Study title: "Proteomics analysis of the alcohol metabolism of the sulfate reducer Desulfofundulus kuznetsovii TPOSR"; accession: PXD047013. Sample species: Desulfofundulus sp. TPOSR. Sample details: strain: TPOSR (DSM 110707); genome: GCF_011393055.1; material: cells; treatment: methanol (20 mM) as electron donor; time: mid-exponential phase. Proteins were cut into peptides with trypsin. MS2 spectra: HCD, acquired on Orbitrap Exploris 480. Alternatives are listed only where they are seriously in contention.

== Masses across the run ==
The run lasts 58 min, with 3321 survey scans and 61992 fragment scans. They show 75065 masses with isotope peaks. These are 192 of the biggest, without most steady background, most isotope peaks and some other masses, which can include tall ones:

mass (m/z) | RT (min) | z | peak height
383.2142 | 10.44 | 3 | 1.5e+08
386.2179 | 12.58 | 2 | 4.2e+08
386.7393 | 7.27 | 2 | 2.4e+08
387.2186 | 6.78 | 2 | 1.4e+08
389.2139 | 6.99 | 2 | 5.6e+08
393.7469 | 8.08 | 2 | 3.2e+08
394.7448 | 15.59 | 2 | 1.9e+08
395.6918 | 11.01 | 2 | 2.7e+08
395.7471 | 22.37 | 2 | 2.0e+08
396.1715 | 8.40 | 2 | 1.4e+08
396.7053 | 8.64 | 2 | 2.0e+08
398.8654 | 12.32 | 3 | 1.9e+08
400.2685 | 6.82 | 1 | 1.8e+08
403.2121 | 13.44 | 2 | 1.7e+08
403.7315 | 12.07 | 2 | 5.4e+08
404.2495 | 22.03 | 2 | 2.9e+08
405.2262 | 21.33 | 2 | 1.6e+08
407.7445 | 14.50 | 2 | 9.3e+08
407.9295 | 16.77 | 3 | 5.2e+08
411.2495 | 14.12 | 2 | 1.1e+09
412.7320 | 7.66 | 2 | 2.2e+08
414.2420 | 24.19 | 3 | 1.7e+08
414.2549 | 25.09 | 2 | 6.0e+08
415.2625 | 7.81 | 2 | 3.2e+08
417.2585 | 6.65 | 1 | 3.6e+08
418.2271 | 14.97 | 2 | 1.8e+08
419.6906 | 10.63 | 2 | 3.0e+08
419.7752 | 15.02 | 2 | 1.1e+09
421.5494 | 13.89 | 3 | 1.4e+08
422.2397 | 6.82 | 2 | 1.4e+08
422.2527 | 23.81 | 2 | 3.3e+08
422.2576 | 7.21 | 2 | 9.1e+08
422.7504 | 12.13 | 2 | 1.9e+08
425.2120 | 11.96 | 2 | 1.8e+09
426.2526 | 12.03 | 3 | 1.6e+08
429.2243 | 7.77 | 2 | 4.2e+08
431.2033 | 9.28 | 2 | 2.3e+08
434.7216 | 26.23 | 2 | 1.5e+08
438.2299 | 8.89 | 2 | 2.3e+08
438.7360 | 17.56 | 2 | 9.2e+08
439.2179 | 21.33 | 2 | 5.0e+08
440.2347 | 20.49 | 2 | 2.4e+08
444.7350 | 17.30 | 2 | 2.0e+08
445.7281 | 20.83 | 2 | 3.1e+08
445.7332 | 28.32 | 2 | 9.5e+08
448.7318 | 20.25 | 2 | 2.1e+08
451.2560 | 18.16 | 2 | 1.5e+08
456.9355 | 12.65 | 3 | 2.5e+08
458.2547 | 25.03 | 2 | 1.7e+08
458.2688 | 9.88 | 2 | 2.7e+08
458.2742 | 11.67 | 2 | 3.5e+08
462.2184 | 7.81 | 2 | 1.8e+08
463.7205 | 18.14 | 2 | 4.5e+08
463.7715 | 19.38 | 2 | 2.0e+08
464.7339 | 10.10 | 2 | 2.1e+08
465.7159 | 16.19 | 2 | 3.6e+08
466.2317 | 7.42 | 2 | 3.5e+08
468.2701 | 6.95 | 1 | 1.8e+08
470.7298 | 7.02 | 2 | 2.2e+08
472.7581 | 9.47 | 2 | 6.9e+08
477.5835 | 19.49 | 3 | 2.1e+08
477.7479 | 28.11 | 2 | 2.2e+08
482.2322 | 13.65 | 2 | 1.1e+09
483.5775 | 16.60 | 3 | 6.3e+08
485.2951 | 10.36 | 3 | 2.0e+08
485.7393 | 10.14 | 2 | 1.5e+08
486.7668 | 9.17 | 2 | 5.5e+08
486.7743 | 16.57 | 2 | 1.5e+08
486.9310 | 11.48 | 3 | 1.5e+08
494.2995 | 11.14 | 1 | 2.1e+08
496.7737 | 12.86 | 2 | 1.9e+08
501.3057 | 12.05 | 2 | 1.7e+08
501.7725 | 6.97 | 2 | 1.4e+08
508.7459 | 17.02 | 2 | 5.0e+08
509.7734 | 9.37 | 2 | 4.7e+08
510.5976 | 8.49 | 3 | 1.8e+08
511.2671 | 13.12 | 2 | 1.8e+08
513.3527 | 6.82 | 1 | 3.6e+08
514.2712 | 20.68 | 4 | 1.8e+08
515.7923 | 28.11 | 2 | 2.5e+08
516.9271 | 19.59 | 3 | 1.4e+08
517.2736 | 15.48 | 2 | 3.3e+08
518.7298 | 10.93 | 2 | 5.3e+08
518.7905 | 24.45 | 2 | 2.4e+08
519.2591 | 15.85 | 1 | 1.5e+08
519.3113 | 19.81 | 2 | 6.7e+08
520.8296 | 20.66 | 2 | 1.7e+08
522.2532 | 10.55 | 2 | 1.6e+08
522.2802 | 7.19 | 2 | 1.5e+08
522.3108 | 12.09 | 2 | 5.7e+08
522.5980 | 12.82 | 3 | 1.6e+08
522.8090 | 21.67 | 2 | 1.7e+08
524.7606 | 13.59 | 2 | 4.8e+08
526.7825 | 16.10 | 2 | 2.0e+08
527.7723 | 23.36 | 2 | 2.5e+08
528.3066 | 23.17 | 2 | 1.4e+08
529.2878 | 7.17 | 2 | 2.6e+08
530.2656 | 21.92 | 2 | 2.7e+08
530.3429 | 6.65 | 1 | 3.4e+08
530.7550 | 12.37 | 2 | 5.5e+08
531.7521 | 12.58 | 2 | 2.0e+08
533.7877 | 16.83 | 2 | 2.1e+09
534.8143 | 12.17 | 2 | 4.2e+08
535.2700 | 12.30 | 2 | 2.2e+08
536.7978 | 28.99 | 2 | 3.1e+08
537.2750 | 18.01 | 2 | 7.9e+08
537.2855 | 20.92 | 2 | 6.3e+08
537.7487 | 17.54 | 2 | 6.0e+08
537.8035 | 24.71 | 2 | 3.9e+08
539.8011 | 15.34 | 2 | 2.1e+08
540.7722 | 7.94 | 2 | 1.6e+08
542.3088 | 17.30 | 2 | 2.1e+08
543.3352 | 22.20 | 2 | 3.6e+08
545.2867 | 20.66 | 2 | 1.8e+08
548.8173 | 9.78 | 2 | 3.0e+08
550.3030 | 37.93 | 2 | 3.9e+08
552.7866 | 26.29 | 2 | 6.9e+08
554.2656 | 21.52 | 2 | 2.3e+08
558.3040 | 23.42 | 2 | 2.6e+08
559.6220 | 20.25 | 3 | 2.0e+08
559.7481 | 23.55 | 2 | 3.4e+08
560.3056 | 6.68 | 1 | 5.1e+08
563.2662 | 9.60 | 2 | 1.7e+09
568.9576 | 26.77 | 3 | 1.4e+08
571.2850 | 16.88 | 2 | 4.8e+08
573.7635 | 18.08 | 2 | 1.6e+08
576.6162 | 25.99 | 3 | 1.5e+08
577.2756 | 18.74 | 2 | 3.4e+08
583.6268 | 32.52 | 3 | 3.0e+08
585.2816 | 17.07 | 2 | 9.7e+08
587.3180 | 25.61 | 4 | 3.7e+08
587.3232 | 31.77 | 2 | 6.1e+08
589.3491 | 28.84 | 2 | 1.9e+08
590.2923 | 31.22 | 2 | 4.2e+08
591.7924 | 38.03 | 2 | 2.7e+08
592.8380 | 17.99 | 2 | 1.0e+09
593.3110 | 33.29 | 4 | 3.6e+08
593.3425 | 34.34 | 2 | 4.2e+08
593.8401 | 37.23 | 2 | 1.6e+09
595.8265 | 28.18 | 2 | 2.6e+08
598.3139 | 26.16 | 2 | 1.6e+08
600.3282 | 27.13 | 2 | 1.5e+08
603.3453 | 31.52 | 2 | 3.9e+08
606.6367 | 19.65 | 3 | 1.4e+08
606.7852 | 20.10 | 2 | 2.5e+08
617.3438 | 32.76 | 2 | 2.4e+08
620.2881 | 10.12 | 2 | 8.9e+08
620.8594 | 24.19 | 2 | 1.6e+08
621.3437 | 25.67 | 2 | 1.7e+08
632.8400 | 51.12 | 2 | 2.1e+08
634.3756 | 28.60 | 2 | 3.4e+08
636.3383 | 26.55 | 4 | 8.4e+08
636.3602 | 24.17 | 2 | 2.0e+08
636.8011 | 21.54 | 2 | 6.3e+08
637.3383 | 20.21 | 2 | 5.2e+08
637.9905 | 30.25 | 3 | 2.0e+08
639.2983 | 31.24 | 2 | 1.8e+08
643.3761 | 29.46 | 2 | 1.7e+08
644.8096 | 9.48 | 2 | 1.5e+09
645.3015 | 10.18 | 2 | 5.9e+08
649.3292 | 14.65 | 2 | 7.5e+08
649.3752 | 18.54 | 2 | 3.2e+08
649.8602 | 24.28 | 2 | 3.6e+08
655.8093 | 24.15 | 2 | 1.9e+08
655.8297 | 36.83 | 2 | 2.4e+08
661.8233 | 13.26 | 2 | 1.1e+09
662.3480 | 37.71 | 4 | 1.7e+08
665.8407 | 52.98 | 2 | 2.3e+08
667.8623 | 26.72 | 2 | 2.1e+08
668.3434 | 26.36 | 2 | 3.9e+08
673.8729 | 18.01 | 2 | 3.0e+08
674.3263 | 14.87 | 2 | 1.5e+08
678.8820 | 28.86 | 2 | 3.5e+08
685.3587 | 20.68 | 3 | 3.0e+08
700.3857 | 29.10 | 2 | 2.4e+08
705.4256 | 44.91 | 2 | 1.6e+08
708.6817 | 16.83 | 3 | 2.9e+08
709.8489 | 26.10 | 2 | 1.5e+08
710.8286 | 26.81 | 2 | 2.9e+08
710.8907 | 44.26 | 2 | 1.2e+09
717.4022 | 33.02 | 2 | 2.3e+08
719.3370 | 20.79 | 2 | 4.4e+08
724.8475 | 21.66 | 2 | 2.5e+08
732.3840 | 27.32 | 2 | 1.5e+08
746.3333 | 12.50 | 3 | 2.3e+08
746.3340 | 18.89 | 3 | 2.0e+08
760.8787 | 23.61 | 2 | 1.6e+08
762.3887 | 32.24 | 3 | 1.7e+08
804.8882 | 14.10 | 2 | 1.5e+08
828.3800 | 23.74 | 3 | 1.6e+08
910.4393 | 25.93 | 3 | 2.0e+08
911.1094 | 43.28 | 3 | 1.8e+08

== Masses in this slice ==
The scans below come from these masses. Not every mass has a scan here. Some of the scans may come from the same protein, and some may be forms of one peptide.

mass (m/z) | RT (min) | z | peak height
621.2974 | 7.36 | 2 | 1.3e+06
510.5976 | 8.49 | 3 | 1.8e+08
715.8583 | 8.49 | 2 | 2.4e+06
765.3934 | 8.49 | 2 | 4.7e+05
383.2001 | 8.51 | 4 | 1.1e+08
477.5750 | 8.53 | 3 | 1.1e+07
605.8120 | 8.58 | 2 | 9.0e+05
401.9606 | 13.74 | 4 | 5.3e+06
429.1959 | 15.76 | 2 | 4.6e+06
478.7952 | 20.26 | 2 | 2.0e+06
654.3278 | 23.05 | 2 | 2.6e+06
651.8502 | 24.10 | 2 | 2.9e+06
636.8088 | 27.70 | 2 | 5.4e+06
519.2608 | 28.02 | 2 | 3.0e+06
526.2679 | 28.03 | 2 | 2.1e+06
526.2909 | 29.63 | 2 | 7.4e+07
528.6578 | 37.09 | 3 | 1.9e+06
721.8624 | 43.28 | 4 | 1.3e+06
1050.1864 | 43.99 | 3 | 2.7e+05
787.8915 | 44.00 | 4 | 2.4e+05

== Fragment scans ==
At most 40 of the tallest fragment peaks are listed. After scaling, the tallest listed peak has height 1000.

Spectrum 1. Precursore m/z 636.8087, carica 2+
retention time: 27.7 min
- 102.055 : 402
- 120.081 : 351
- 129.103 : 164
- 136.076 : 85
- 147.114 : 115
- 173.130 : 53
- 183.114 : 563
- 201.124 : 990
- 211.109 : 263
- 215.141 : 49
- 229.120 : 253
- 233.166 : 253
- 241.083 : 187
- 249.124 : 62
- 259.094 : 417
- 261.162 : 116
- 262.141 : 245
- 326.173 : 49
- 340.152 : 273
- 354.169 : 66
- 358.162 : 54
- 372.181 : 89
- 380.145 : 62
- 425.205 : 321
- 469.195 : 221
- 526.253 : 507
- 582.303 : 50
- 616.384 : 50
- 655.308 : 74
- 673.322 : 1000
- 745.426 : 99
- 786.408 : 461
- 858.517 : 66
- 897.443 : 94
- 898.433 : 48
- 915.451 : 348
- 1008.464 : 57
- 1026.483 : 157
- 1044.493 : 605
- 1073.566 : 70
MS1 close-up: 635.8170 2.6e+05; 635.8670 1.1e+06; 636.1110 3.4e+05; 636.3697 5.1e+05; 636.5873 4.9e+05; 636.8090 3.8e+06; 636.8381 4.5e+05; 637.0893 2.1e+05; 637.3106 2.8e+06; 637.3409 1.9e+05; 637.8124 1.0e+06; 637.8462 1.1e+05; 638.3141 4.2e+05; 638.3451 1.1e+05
Assignments:
147.11  y1 +K
262.14  y2 +D
425.21  y3 +Y
526.25  y4 +T
673.32  y5 +F
786.41  y6 +I
915.45  y7 +E
1044.49  y8 +E
229.12  b2 +EV
358.16  b3 +E
129.10  y1-H2O
655.31  y5-H2O
897.44  y7-H2O
1026.48  y8-H2O
211.11  b2-H2O
340.15  b3-H2O
469.20  b4-H2O
102.06  a1
201.12  a2
233.17  IF-CO internal
241.08  EE-H2O internal
249.12  FT internal
259.09  EE internal
261.16  IF internal
354.17  EEI-H2O internal
372.18  EEI internal
380.15  TYD internal
120.08  Imm-F
136.08  Imm-Y
ID: EVEEIFTYDK (very strong, 99%)
From: sulfate adenylyltransferase (SAMN02745219_03055, A0A1M6L4S9, Desulfofundulus thermosubterraneus)

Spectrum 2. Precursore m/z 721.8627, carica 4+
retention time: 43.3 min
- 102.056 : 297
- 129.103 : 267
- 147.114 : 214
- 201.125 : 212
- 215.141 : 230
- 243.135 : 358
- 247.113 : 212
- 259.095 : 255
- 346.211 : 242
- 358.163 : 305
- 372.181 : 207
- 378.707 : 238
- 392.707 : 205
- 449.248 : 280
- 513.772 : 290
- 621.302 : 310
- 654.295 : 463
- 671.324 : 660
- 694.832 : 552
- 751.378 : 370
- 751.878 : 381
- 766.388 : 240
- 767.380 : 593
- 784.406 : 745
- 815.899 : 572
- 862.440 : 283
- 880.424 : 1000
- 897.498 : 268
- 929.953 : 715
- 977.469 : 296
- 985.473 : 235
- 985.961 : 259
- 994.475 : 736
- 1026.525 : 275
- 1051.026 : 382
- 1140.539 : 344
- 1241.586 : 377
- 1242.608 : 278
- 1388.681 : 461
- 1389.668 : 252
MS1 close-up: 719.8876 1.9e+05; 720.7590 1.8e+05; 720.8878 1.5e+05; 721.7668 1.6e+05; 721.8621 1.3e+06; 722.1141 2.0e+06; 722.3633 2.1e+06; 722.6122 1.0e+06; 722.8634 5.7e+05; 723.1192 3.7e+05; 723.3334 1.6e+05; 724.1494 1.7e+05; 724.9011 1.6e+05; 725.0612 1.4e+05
Assignments:
147.11  y1 +K
346.21  y3 +AQ
862.44  y7
977.47  y8 +D
1140.54  y9 +Y
1241.59  y10 +T
621.30  y10++
1388.68  y11 +F
694.83  y11++
751.38  y12++ +I
815.90  y13++ +E
880.42  y14++ +E
929.95  y15++ +V
994.48  y16++ +E
1051.03  y17++ +L
372.18  b3 +QDK
671.32  b6 +PMA
784.41  b7 +I
392.71  b7++
897.50  b8 +L
449.25  b8++
1026.53  b9 +E
513.77  b9++
129.10  y1-H2O
985.47  y16-H2O++
985.96  y16-NH3++
654.30  b6-NH3
766.39  b7-H2O
767.38  b7-NH3
215.14  LE-CO internal
243.14  LE internal
259.10  EE internal
358.16  EVE internal
102.06  Imm-E
751.88  y12++ isotope
ID: QDKPMAILEVEEIFTYDKQEMAQK (very strong, 99%)
From: sulfate adenylyltransferase (SAMN02745219_03055, A0A1M6L4S9, Desulfofundulus thermosubterraneus)

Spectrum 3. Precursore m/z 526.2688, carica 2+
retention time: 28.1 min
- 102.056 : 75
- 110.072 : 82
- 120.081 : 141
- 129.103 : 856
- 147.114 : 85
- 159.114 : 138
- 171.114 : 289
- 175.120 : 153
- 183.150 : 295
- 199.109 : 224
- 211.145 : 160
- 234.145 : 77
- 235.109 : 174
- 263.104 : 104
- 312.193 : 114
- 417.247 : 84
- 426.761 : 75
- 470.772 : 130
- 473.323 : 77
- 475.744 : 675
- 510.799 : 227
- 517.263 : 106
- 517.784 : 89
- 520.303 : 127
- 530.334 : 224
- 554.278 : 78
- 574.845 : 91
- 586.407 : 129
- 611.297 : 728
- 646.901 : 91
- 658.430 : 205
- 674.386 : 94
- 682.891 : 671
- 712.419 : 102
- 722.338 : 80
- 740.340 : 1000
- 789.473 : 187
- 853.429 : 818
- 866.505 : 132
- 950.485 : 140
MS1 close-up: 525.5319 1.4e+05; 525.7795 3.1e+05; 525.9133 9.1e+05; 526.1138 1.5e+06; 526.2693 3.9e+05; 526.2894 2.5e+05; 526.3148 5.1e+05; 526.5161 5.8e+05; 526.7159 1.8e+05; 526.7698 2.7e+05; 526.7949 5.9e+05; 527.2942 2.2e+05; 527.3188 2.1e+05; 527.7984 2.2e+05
Assignments:
175.12  y1 +R
554.28  y4 +FMT
611.30  y5 +G
740.34  y6 +E
853.43  y7 +L
950.49  y8 +P
475.74  y8++
199.11  b2 +TP
312.19  b3 +L
722.34  y6-H2O
171.11  a2
517.26  precursor-H2O++
183.15  PL-CO internal
211.15  PL internal
102.06  Imm-E
120.08  Imm-F
ID: TPLEGFMTR (very strong, 99%)
From: sulfate adenylyltransferase (SAMN02745219_03055, A0A1M6L4S9, Desulfofundulus thermosubterraneus)

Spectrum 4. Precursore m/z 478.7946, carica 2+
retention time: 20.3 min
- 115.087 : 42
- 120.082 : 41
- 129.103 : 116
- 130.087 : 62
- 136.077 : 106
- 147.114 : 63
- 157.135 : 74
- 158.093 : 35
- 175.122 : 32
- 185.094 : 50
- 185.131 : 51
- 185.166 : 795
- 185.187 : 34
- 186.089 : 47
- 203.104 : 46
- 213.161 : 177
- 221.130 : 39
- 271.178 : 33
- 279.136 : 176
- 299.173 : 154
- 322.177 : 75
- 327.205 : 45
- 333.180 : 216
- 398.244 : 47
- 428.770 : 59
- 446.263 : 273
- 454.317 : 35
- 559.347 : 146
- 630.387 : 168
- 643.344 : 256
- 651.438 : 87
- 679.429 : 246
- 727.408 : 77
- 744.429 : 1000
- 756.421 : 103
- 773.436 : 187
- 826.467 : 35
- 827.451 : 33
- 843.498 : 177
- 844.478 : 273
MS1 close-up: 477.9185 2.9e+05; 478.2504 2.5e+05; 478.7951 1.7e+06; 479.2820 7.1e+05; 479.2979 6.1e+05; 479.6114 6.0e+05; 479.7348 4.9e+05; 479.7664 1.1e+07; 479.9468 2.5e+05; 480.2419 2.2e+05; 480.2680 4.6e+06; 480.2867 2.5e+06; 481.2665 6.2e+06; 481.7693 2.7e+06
Assignments:
147.11  y1 +K
333.18  y3 +GE
446.26  y4 +I
559.35  y5 +I
630.39  y6 +A
744.43  y7 +N
843.50  y8 +V
213.16  b2 +LV
327.21  b3 +N
398.24  b4 +A
129.10  y1-H2O
130.09  y1-NH3
727.41  y7-NH3
826.47  y8-NH3
185.17  a2
157.14  AI-CO internal
158.09  NA-CO internal
185.13  AI internal
186.09  NA internal
299.17  NAI internal
ID: LVNAIIGEK (very strong, 99%)
From: sulfate adenylyltransferase (SAMN02745219_03055, A0A1M6L4S9, Desulfofundulus thermosubterraneus)

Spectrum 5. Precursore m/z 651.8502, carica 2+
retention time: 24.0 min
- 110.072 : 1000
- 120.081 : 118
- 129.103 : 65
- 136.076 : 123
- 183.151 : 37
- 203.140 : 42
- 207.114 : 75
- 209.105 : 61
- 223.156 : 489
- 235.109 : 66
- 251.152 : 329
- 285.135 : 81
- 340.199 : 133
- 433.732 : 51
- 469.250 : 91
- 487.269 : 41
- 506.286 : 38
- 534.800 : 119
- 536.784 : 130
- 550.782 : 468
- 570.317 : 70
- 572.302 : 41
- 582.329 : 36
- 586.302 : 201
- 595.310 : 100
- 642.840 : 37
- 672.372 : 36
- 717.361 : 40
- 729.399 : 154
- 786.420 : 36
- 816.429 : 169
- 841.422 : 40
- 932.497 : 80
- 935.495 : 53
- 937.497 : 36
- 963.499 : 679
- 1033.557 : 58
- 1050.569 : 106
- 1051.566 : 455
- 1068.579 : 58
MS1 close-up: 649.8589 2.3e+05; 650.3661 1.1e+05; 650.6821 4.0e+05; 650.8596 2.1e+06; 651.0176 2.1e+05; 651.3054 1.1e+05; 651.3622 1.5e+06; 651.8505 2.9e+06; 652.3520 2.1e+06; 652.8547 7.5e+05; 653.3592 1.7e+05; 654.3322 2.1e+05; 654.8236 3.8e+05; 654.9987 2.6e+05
Assignments:
203.14  y2 +AI
340.20  y3 +H
487.27  y4 +F
786.42  y7 +EAV
506.29  y9++ +PK
1068.58  y10 +G
534.80  y10++
570.32  y11++ +A
235.11  b2 +YA
717.36  b7
816.43  b8 +V
963.50  b9 +F
550.78  b10++ +H
586.30  b11++ +A
1051.57  y10-NH3
207.11  a2
642.84  precursor-H2O++
209.11  HA internal
285.14  FH internal
672.37  PKEAVF internal
110.07  Imm-H
120.08  Imm-F
136.08  Imm-Y
ID: YAGPKEAVFHAI (very strong, 99%)
From: sulfate adenylyltransferase (SAMN02745219_03055, A0A1M6L4S9, Desulfofundulus thermosubterraneus)

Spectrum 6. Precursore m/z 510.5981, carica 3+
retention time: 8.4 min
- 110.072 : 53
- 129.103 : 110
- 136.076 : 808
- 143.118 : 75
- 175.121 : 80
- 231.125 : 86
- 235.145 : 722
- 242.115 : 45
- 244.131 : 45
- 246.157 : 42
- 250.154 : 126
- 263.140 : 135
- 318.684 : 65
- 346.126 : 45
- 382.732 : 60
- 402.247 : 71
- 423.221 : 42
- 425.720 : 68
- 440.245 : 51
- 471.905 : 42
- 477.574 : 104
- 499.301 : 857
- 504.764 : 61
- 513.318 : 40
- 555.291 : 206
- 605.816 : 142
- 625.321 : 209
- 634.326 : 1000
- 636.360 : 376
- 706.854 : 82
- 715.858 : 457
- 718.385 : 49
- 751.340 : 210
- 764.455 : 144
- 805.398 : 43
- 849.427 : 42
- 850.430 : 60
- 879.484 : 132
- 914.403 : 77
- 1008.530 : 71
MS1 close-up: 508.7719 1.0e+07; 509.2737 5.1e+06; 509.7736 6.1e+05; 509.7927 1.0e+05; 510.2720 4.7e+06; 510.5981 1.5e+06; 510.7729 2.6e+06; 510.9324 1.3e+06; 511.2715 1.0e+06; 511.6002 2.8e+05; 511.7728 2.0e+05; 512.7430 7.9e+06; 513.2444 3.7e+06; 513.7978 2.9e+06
Assignments:
175.12  y1 +R
246.16  y2 +A
402.25  y4 +GV
499.30  y5 +P
250.15  y5++
636.36  y6 +H
318.68  y6++
764.46  y7 +K
382.73  y7++
879.48  y8 +D
440.25  y8++
1008.53  y9 +E
504.76  y9++
555.29  y10++ +T
605.82  y11++ +T
634.33  y12++ +G
423.22  y12+++
715.86  y13++ +Y
477.57  y13+++
263.14  b2 +VY
625.32  y12-H2O++
706.85  y13-H2O++
235.15  a2
244.13  DK internal
346.13  TED internal
110.07  Imm-H
136.08  Imm-Y
ID: VYGTTEDKHPGVAR (very strong, 99%)
From: sulfate adenylyltransferase (SAMN02745219_03055, A0A1M6L4S9, Desulfofundulus thermosubterraneus)

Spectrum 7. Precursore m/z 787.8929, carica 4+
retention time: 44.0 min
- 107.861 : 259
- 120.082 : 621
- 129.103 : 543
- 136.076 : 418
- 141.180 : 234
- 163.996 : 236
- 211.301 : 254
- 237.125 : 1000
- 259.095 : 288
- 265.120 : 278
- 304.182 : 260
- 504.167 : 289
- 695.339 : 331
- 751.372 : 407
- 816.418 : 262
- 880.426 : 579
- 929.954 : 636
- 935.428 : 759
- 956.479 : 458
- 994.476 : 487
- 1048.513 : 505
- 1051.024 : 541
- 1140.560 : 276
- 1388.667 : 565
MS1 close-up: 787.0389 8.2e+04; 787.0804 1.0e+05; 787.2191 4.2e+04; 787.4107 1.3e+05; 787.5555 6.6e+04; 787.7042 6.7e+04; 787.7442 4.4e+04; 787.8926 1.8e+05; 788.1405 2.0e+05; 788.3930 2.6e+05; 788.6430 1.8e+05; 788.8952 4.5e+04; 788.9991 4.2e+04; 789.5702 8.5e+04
Compared with scan 2, the neutral mass is about 264.12 Da heavier. Recurring here: that scan's y9, y11, y12++, y14++, y15++, y16++ and y17++. Moved by the same mass: scan 2's b6 to 935.43 (b8 here), b7 to 1048.51 (b9 here).
Assignments:
1140.56  y9
1388.67  y11 +FT
751.37  y12++ +I
880.43  y14++ +EE
929.95  y15++ +V
994.48  y16++ +E
1051.02  y17++ +L
265.12  b2 +TY
935.43  b8
1048.51  b9 +I
129.10  y1-H2O
237.13  a2
259.10  EE internal
120.08  Imm-F
136.08  Imm-Y
ID: TYQDKPMAILEVEEIFTYDKQEMAQK (strong, 90%)
From: sulfate adenylyltransferase (SAMN02745219_03055, A0A1M6L4S9, Desulfofundulus thermosubterraneus)

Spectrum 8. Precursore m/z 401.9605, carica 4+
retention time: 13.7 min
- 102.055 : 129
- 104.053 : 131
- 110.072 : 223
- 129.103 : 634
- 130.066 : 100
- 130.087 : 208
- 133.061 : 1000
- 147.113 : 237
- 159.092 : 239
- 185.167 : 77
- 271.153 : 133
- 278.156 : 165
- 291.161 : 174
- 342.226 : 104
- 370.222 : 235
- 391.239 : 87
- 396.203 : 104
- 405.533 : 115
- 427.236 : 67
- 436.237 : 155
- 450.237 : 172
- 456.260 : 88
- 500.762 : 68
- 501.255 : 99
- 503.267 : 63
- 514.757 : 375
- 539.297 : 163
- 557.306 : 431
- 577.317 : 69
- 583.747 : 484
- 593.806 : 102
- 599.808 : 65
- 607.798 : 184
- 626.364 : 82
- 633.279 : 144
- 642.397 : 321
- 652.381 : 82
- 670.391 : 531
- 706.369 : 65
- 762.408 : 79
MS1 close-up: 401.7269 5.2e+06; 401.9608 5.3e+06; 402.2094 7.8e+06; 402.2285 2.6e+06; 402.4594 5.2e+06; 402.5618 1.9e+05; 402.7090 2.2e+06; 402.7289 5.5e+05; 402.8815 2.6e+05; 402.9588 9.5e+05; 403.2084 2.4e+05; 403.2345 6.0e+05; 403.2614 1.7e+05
Assignments:
147.11  y1 +K
278.16  y2 +M
391.24  y3 +L
577.32  y4 +W
706.37  y5 +E
501.26  y8++ +TGH
271.15  b2 +RN
370.22  b3 +V
762.41  b7
450.24  b8++ +H
514.76  b9++ +E
607.80  b10++ +W
405.53  b10+++
129.10  y1-H2O
130.09  y1-NH3
342.23  a3
102.06  Imm-E
104.05  Imm-M
110.07  Imm-H
159.09  Imm-W
ID: RNVPHTGHEWLMK (very strong, 99%)
From: sulfate adenylyltransferase (SAMN02745219_03055, A0A1M6L4S9, Desulfofundulus thermosubterraneus)

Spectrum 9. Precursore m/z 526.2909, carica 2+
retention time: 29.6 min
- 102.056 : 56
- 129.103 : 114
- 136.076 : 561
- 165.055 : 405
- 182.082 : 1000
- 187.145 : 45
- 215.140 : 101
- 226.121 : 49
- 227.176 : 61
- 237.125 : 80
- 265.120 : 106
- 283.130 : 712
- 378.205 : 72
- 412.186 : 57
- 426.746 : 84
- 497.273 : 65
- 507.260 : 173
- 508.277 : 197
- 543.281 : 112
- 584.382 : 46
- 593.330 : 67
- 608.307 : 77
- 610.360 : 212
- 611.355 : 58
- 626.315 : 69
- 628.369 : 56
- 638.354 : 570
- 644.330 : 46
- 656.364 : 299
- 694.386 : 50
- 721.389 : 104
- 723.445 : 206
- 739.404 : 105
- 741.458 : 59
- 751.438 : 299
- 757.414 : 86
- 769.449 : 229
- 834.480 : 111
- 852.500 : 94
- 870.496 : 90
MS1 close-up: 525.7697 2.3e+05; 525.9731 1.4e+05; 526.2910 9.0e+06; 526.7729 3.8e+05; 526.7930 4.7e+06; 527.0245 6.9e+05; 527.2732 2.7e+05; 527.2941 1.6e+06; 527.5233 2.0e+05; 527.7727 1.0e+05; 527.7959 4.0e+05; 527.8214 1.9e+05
Assignments:
182.08  y1 +Y
283.13  y2 +T
543.28  b5
656.36  b6 +L
769.45  b7 +L
870.50  b8 +T
265.12  y2-H2O
378.21  y3-H2O
412.19  b4-H2O
638.35  b6-H2O
751.44  b7-H2O
426.75  b8-H2O++
102.06  a1
628.37  a6
741.46  a7
187.15  LT-CO internal
215.14  LT internal
227.18  LL internal
136.08  Imm-Y
ID: EGDKLLLTY (very strong, 99%)
From: sulfate adenylyltransferase (SAMN02745219_03055, A0A1M6L4S9, Desulfofundulus thermosubterraneus)

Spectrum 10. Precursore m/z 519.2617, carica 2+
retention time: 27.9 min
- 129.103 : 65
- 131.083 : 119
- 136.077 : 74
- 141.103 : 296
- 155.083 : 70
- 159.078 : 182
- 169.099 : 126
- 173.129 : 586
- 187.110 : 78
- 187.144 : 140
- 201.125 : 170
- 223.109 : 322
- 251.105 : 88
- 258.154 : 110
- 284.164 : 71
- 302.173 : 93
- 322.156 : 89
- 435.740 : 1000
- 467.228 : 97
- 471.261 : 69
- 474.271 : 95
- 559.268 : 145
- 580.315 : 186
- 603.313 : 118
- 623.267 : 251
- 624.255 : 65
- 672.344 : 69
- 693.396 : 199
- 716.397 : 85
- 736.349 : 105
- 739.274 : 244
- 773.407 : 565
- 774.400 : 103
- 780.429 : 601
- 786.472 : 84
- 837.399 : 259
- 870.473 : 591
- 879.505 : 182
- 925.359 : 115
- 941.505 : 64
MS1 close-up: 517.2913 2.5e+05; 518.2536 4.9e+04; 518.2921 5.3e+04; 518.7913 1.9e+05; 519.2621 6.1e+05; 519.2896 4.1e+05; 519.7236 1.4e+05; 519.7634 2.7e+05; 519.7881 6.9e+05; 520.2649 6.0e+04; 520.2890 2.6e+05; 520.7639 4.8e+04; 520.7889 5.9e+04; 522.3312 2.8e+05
Assignments:
322.16  y2 +M(ox)R
623.27  y4 +WD
736.35  y5 +L
837.40  y6 +T
201.13  b2 +SI
302.17  b3 +T
559.27  y4-CH4SO
467.23  y7-NH3++
284.16  b3-H2O
173.13  a2
ID: SITLWDM(ox)R (very strong, 99%)
From: sulfate adenylyltransferase (SAMN02745219_03055, A0A1M6L4S9, Desulfofundulus thermosubterraneus)

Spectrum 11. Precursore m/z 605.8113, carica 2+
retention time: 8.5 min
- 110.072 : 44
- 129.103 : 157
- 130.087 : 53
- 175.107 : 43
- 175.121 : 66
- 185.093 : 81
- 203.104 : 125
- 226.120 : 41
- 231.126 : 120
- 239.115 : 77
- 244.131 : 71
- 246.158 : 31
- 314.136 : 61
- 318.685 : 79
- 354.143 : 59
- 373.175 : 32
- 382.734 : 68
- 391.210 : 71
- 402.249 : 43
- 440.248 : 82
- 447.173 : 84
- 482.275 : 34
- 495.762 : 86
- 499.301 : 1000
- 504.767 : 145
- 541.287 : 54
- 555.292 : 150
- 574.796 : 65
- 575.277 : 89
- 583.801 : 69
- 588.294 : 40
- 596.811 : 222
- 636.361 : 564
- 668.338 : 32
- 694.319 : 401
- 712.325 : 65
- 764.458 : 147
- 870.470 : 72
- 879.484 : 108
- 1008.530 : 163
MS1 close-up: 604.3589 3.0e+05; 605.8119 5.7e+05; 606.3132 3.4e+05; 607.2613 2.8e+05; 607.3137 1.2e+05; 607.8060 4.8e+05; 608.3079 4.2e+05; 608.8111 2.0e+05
Compared with scan 6, the neutral mass is about 319.16 Da lighter. Recurring here: scan 6's y6++, y7, y7++, y8, y8++, y9, y9++ and y10++.
Assignments:
175.12  y1 +R
246.16  y2 +A
402.25  y4 +GV
499.30  y5 +P
636.36  y6 +H
318.69  y6++
764.46  y7 +K
382.73  y7++
879.48  y8 +D
440.25  y8++
1008.53  y9 +E
504.77  y9++
555.29  y10++ +T
203.10  b2 +TT
447.17  b4 +ED
575.28  b5 +K
712.33  b6 +H
482.28  y5-NH3
495.76  y9-H2O++
185.09  b2-H2O
314.14  b3-H2O
694.32  b6-H2O
175.11  a2
596.81  precursor-H2O++
244.13  DK internal
373.18  EDK internal
391.21  HPGV internal
110.07  Imm-H
ID: TTEDKHPGVAR (strong, 90%)
From: sulfate adenylyltransferase (SAMN02745219_03055, A0A1M6L4S9, Desulfofundulus thermosubterraneus)

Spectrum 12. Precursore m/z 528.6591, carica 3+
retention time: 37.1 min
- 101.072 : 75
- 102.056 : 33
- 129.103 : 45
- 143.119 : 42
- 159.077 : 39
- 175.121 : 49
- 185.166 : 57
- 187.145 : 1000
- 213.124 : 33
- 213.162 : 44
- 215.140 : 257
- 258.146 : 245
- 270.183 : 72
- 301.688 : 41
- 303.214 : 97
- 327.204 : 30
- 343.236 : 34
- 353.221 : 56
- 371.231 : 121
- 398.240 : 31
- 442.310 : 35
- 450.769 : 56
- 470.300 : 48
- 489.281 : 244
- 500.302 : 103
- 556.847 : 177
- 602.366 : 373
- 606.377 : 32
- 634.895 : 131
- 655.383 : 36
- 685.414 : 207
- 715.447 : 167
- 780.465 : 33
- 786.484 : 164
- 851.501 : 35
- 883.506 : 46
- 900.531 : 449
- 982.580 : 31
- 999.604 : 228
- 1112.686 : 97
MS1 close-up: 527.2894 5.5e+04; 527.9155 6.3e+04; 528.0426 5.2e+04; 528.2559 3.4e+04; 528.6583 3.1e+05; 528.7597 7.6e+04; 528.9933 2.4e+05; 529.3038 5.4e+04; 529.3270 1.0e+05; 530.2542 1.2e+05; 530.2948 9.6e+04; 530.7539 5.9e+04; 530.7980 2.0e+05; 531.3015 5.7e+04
Assignments:
175.12  y1 +R
303.21  y2 +K
489.28  y4 +GE
602.37  y5 +I
301.69  y5++
715.45  y6 +I
786.48  y7 +A
900.53  y8 +N
450.77  y8++
999.60  y9 +V
500.30  y9++
1112.69  y10 +L
556.85  y10++
606.38  y11++ +V
634.90  y12++ +G
685.41  y13++ +T
215.14  b2 +TL
982.58  b10
883.51  y8-NH3
780.47  b8-H2O
851.50  b9-H2O
187.15  a2
159.08  TG internal
185.17  VL-CO internal
213.16  VL internal
258.15  EK internal
270.18  GVL internal
327.20  LVN internal
371.23  LTGV internal
398.24  LVNA internal
102.06  Imm-E
ID: TLTGVLVNAIIGEKR (very strong, 99%)
From: sulfate adenylyltransferase (SAMN02745219_03055, A0A1M6L4S9, Desulfofundulus thermosubterraneus)

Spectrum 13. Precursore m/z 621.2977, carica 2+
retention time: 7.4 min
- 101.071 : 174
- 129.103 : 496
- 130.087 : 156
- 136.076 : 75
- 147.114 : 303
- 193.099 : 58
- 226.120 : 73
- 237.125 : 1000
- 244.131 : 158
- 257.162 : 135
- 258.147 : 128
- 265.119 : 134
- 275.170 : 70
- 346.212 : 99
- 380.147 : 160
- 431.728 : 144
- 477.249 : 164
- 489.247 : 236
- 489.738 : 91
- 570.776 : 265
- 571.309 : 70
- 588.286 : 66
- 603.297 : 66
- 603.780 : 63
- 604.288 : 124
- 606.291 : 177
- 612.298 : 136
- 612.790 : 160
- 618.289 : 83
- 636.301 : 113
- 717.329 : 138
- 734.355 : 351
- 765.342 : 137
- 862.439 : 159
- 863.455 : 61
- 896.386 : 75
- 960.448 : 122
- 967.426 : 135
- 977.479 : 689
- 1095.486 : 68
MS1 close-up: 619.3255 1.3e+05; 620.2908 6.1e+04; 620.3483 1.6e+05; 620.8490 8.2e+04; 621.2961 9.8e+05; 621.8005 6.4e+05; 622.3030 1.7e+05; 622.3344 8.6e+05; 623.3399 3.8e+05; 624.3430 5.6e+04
Against scan 2, this peptide measures about 1642.84 Da lighter. The peaks in common include scan 2's y1, y3, y7 and y8.
Assignments:
147.11  y1 +K
275.17  y2 +Q
346.21  y3 +A
477.25  y4 +M
606.29  y5 +E
734.36  y6 +Q
862.44  y7 +K
431.73  y7++
977.48  y8 +D
489.25  y8++
570.78  y9++ +Y
265.12  b2 +TY
380.15  b3 +D
636.30  b5 +KQ
765.34  b6 +E
896.39  b7 +M
967.43  b8 +A
1095.49  b9 +Q
129.10  y1-H2O
130.09  y1-NH3
257.16  y2-H2O
258.15  y2-NH3
588.29  y5-H2O
717.33  y6-NH3
960.45  y8-NH3
618.29  b5-H2O
237.13  a2
612.30  precursor-H2O++
612.79  precursor-NH3++
244.13  DK internal
101.07  Imm-Q
136.08  Imm-Y
ID: TYDKQEMAQK (very strong, 99%)
From: sulfate adenylyltransferase (SAMN02745219_03055, A0A1M6L4S9, Desulfofundulus thermosubterraneus)

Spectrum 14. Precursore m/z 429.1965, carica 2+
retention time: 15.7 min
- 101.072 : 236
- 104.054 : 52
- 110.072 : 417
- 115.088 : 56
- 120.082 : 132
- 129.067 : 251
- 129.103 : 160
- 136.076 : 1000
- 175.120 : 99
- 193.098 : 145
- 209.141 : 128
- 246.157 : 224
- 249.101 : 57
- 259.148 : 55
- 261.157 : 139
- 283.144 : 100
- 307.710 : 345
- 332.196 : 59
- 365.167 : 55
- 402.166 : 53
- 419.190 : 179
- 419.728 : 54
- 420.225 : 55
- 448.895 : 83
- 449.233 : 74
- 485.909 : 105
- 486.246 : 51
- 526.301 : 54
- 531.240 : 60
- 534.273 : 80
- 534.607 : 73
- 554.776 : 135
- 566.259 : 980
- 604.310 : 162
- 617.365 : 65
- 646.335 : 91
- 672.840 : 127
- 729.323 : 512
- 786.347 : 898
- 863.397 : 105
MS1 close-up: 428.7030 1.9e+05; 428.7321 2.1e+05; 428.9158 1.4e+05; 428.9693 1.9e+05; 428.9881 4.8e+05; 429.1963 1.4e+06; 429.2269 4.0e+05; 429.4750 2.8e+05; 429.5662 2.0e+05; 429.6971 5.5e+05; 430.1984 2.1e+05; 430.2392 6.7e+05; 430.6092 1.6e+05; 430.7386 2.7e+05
Assignments:
419.19  y3 +RED
566.26  y4 +F
729.32  y5 +Y
365.17  y5++
786.35  y6 +G
129.07  b2 +AG
402.17  y3-NH3
101.07  a2
120.08  Imm-F
136.08  Imm-Y
ID: AGYFRED (strong, 95%)
From: sulfate adenylyltransferase (SAMN02745219_03055, A0A1M6L4S9, Desulfofundulus thermosubterraneus)

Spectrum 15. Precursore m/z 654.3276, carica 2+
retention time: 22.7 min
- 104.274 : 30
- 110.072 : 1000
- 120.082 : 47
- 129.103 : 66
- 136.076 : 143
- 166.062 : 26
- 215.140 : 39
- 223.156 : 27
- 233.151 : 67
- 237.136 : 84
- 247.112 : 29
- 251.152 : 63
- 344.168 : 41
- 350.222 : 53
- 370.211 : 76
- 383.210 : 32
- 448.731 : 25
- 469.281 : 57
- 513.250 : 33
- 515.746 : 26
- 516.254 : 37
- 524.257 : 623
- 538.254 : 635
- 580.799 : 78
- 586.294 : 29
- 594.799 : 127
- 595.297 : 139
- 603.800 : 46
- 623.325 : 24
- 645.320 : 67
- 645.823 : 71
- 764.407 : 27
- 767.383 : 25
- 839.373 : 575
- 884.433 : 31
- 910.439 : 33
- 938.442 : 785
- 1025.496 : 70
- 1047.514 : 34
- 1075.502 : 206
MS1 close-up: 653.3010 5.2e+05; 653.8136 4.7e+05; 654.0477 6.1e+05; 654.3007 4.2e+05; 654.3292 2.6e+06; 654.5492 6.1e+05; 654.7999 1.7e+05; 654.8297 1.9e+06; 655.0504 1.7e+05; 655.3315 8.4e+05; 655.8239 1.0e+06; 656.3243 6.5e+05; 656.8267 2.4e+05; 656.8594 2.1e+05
Assignments:
233.15  y2 +LT
370.21  y3 +H
469.28  y4 +V
595.30  b5
839.37  b7 +ED
938.44  b8 +V
1075.50  b9 +H
538.25  b9++
594.80  b10++ +L
215.14  y2-H2O
645.32  precursor-H2O++
223.16  HL-CO internal
237.14  VH internal
251.15  HL internal
350.22  VHL internal
110.07  Imm-H
120.08  Imm-F
136.08  Imm-Y
645.82  precursor-H2O++ isotope
ID: AGYFREDVHLT (very strong, 99%)
From: sulfate adenylyltransferase (SAMN02745219_03055, A0A1M6L4S9, Desulfofundulus thermosubterraneus)

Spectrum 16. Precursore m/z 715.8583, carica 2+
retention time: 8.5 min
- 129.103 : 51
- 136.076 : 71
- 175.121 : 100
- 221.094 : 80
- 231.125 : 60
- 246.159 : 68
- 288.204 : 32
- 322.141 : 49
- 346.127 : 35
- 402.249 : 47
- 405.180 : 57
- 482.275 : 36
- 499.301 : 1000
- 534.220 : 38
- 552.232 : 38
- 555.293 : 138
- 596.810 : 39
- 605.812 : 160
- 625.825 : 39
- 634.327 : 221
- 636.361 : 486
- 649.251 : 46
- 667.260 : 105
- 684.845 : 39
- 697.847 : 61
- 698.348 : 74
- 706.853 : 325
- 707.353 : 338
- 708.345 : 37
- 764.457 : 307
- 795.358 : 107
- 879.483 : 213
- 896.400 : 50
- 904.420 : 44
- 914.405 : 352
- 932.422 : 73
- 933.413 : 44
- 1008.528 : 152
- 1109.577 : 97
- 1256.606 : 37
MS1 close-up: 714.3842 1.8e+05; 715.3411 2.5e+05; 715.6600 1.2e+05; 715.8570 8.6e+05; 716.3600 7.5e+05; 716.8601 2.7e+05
Against scan 6, this peptide measures about 99.07 Da lighter. The two peak together, so the shorter may have broken off the longer in the ion source. The peaks in common include scan 6's y5, y6, y7, y8, y9, y10++, y11++ and y12++.
Assignments:
175.12  y1 +R
246.16  y2 +A
402.25  y4 +GV
499.30  y5 +P
636.36  y6 +H
764.46  y7 +K
879.48  y8 +D
1008.53  y9 +E
1109.58  y10 +T
555.29  y10++
605.81  y11++ +T
634.33  y12++ +G
221.09  b2 +YG
322.14  b3 +T
552.23  b5 +TE
667.26  b6 +D
795.36  b7 +K
932.42  b8 +H
1256.61  b12
482.28  y5-NH3
596.81  y11-H2O++
405.18  b4-H2O
534.22  b5-H2O
649.25  b6-H2O
914.41  b8-H2O
904.42  a8
706.85  precursor-H2O++
707.35  precursor-NH3++
346.13  TED internal
136.08  Imm-Y
ID: YGTTEDKHPGVAR (very strong, 99%)
From: sulfate adenylyltransferase (SAMN02745219_03055, A0A1M6L4S9, Desulfofundulus thermosubterraneus)

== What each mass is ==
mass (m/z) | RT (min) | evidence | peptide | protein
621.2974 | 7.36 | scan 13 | TYDKQEMAQK | sulfate adenylyltransferase (A0A1M6L4S9)
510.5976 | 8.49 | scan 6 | VYGTTEDKHPGVAR | sulfate adenylyltransferase (A0A1M6L4S9)
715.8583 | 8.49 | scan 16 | YGTTEDKHPGVAR | sulfate adenylyltransferase (A0A1M6L4S9)
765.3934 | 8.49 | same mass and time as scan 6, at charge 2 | VYGTTEDKHPGVAR | sulfate adenylyltransferase (A0A1M6L4S9)
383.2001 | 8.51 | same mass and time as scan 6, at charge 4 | VYGTTEDKHPGVAR | sulfate adenylyltransferase (A0A1M6L4S9)
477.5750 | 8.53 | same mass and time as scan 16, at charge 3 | YGTTEDKHPGVAR | sulfate adenylyltransferase (A0A1M6L4S9)
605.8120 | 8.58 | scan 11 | TTEDKHPGVAR | sulfate adenylyltransferase (A0A1M6L4S9)
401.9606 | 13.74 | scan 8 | RNVPHTGHEWLMK | sulfate adenylyltransferase (A0A1M6L4S9)
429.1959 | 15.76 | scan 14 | AGYFRED | sulfate adenylyltransferase (A0A1M6L4S9)
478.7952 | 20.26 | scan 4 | LVNAIIGEK | sulfate adenylyltransferase (A0A1M6L4S9)
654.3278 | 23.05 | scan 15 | AGYFREDVHLT | sulfate adenylyltransferase (A0A1M6L4S9)
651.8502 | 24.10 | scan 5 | YAGPKEAVFHAI | sulfate adenylyltransferase (A0A1M6L4S9)
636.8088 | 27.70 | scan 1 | EVEEIFTYDK | sulfate adenylyltransferase (A0A1M6L4S9)
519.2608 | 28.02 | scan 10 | SITLWDM(ox)R | sulfate adenylyltransferase (A0A1M6L4S9)
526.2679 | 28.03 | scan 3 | TPLEGFMTR | sulfate adenylyltransferase (A0A1M6L4S9)
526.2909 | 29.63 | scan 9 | EGDKLLLTY | sulfate adenylyltransferase (A0A1M6L4S9)
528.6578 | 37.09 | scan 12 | TLTGVLVNAIIGEKR | sulfate adenylyltransferase (A0A1M6L4S9)
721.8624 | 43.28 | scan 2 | QDKPMAILEVEEIFTYDKQEMAQK | sulfate adenylyltransferase (A0A1M6L4S9)
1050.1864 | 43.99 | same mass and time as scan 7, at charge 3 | TYQDKPMAILEVEEIFTYDKQEMAQK | sulfate adenylyltransferase (A0A1M6L4S9)
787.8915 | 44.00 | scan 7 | TYQDKPMAILEVEEIFTYDKQEMAQK | sulfate adenylyltransferase (A0A1M6L4S9)

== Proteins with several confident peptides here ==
- Scans 1, 2, 3, 4, 5, 6, 7, 8, 9, 10, 11, 12, 13, 14, 15 and 16: 16 peptides of sulfate adenylyltransferase (SAMN02745219_03055, A0A1M6L4S9, Desulfofundulus thermosubterraneus). These scans cover residues 50-58, 96-142, 195-207, 222-236 and 255-285 of its 420 residues.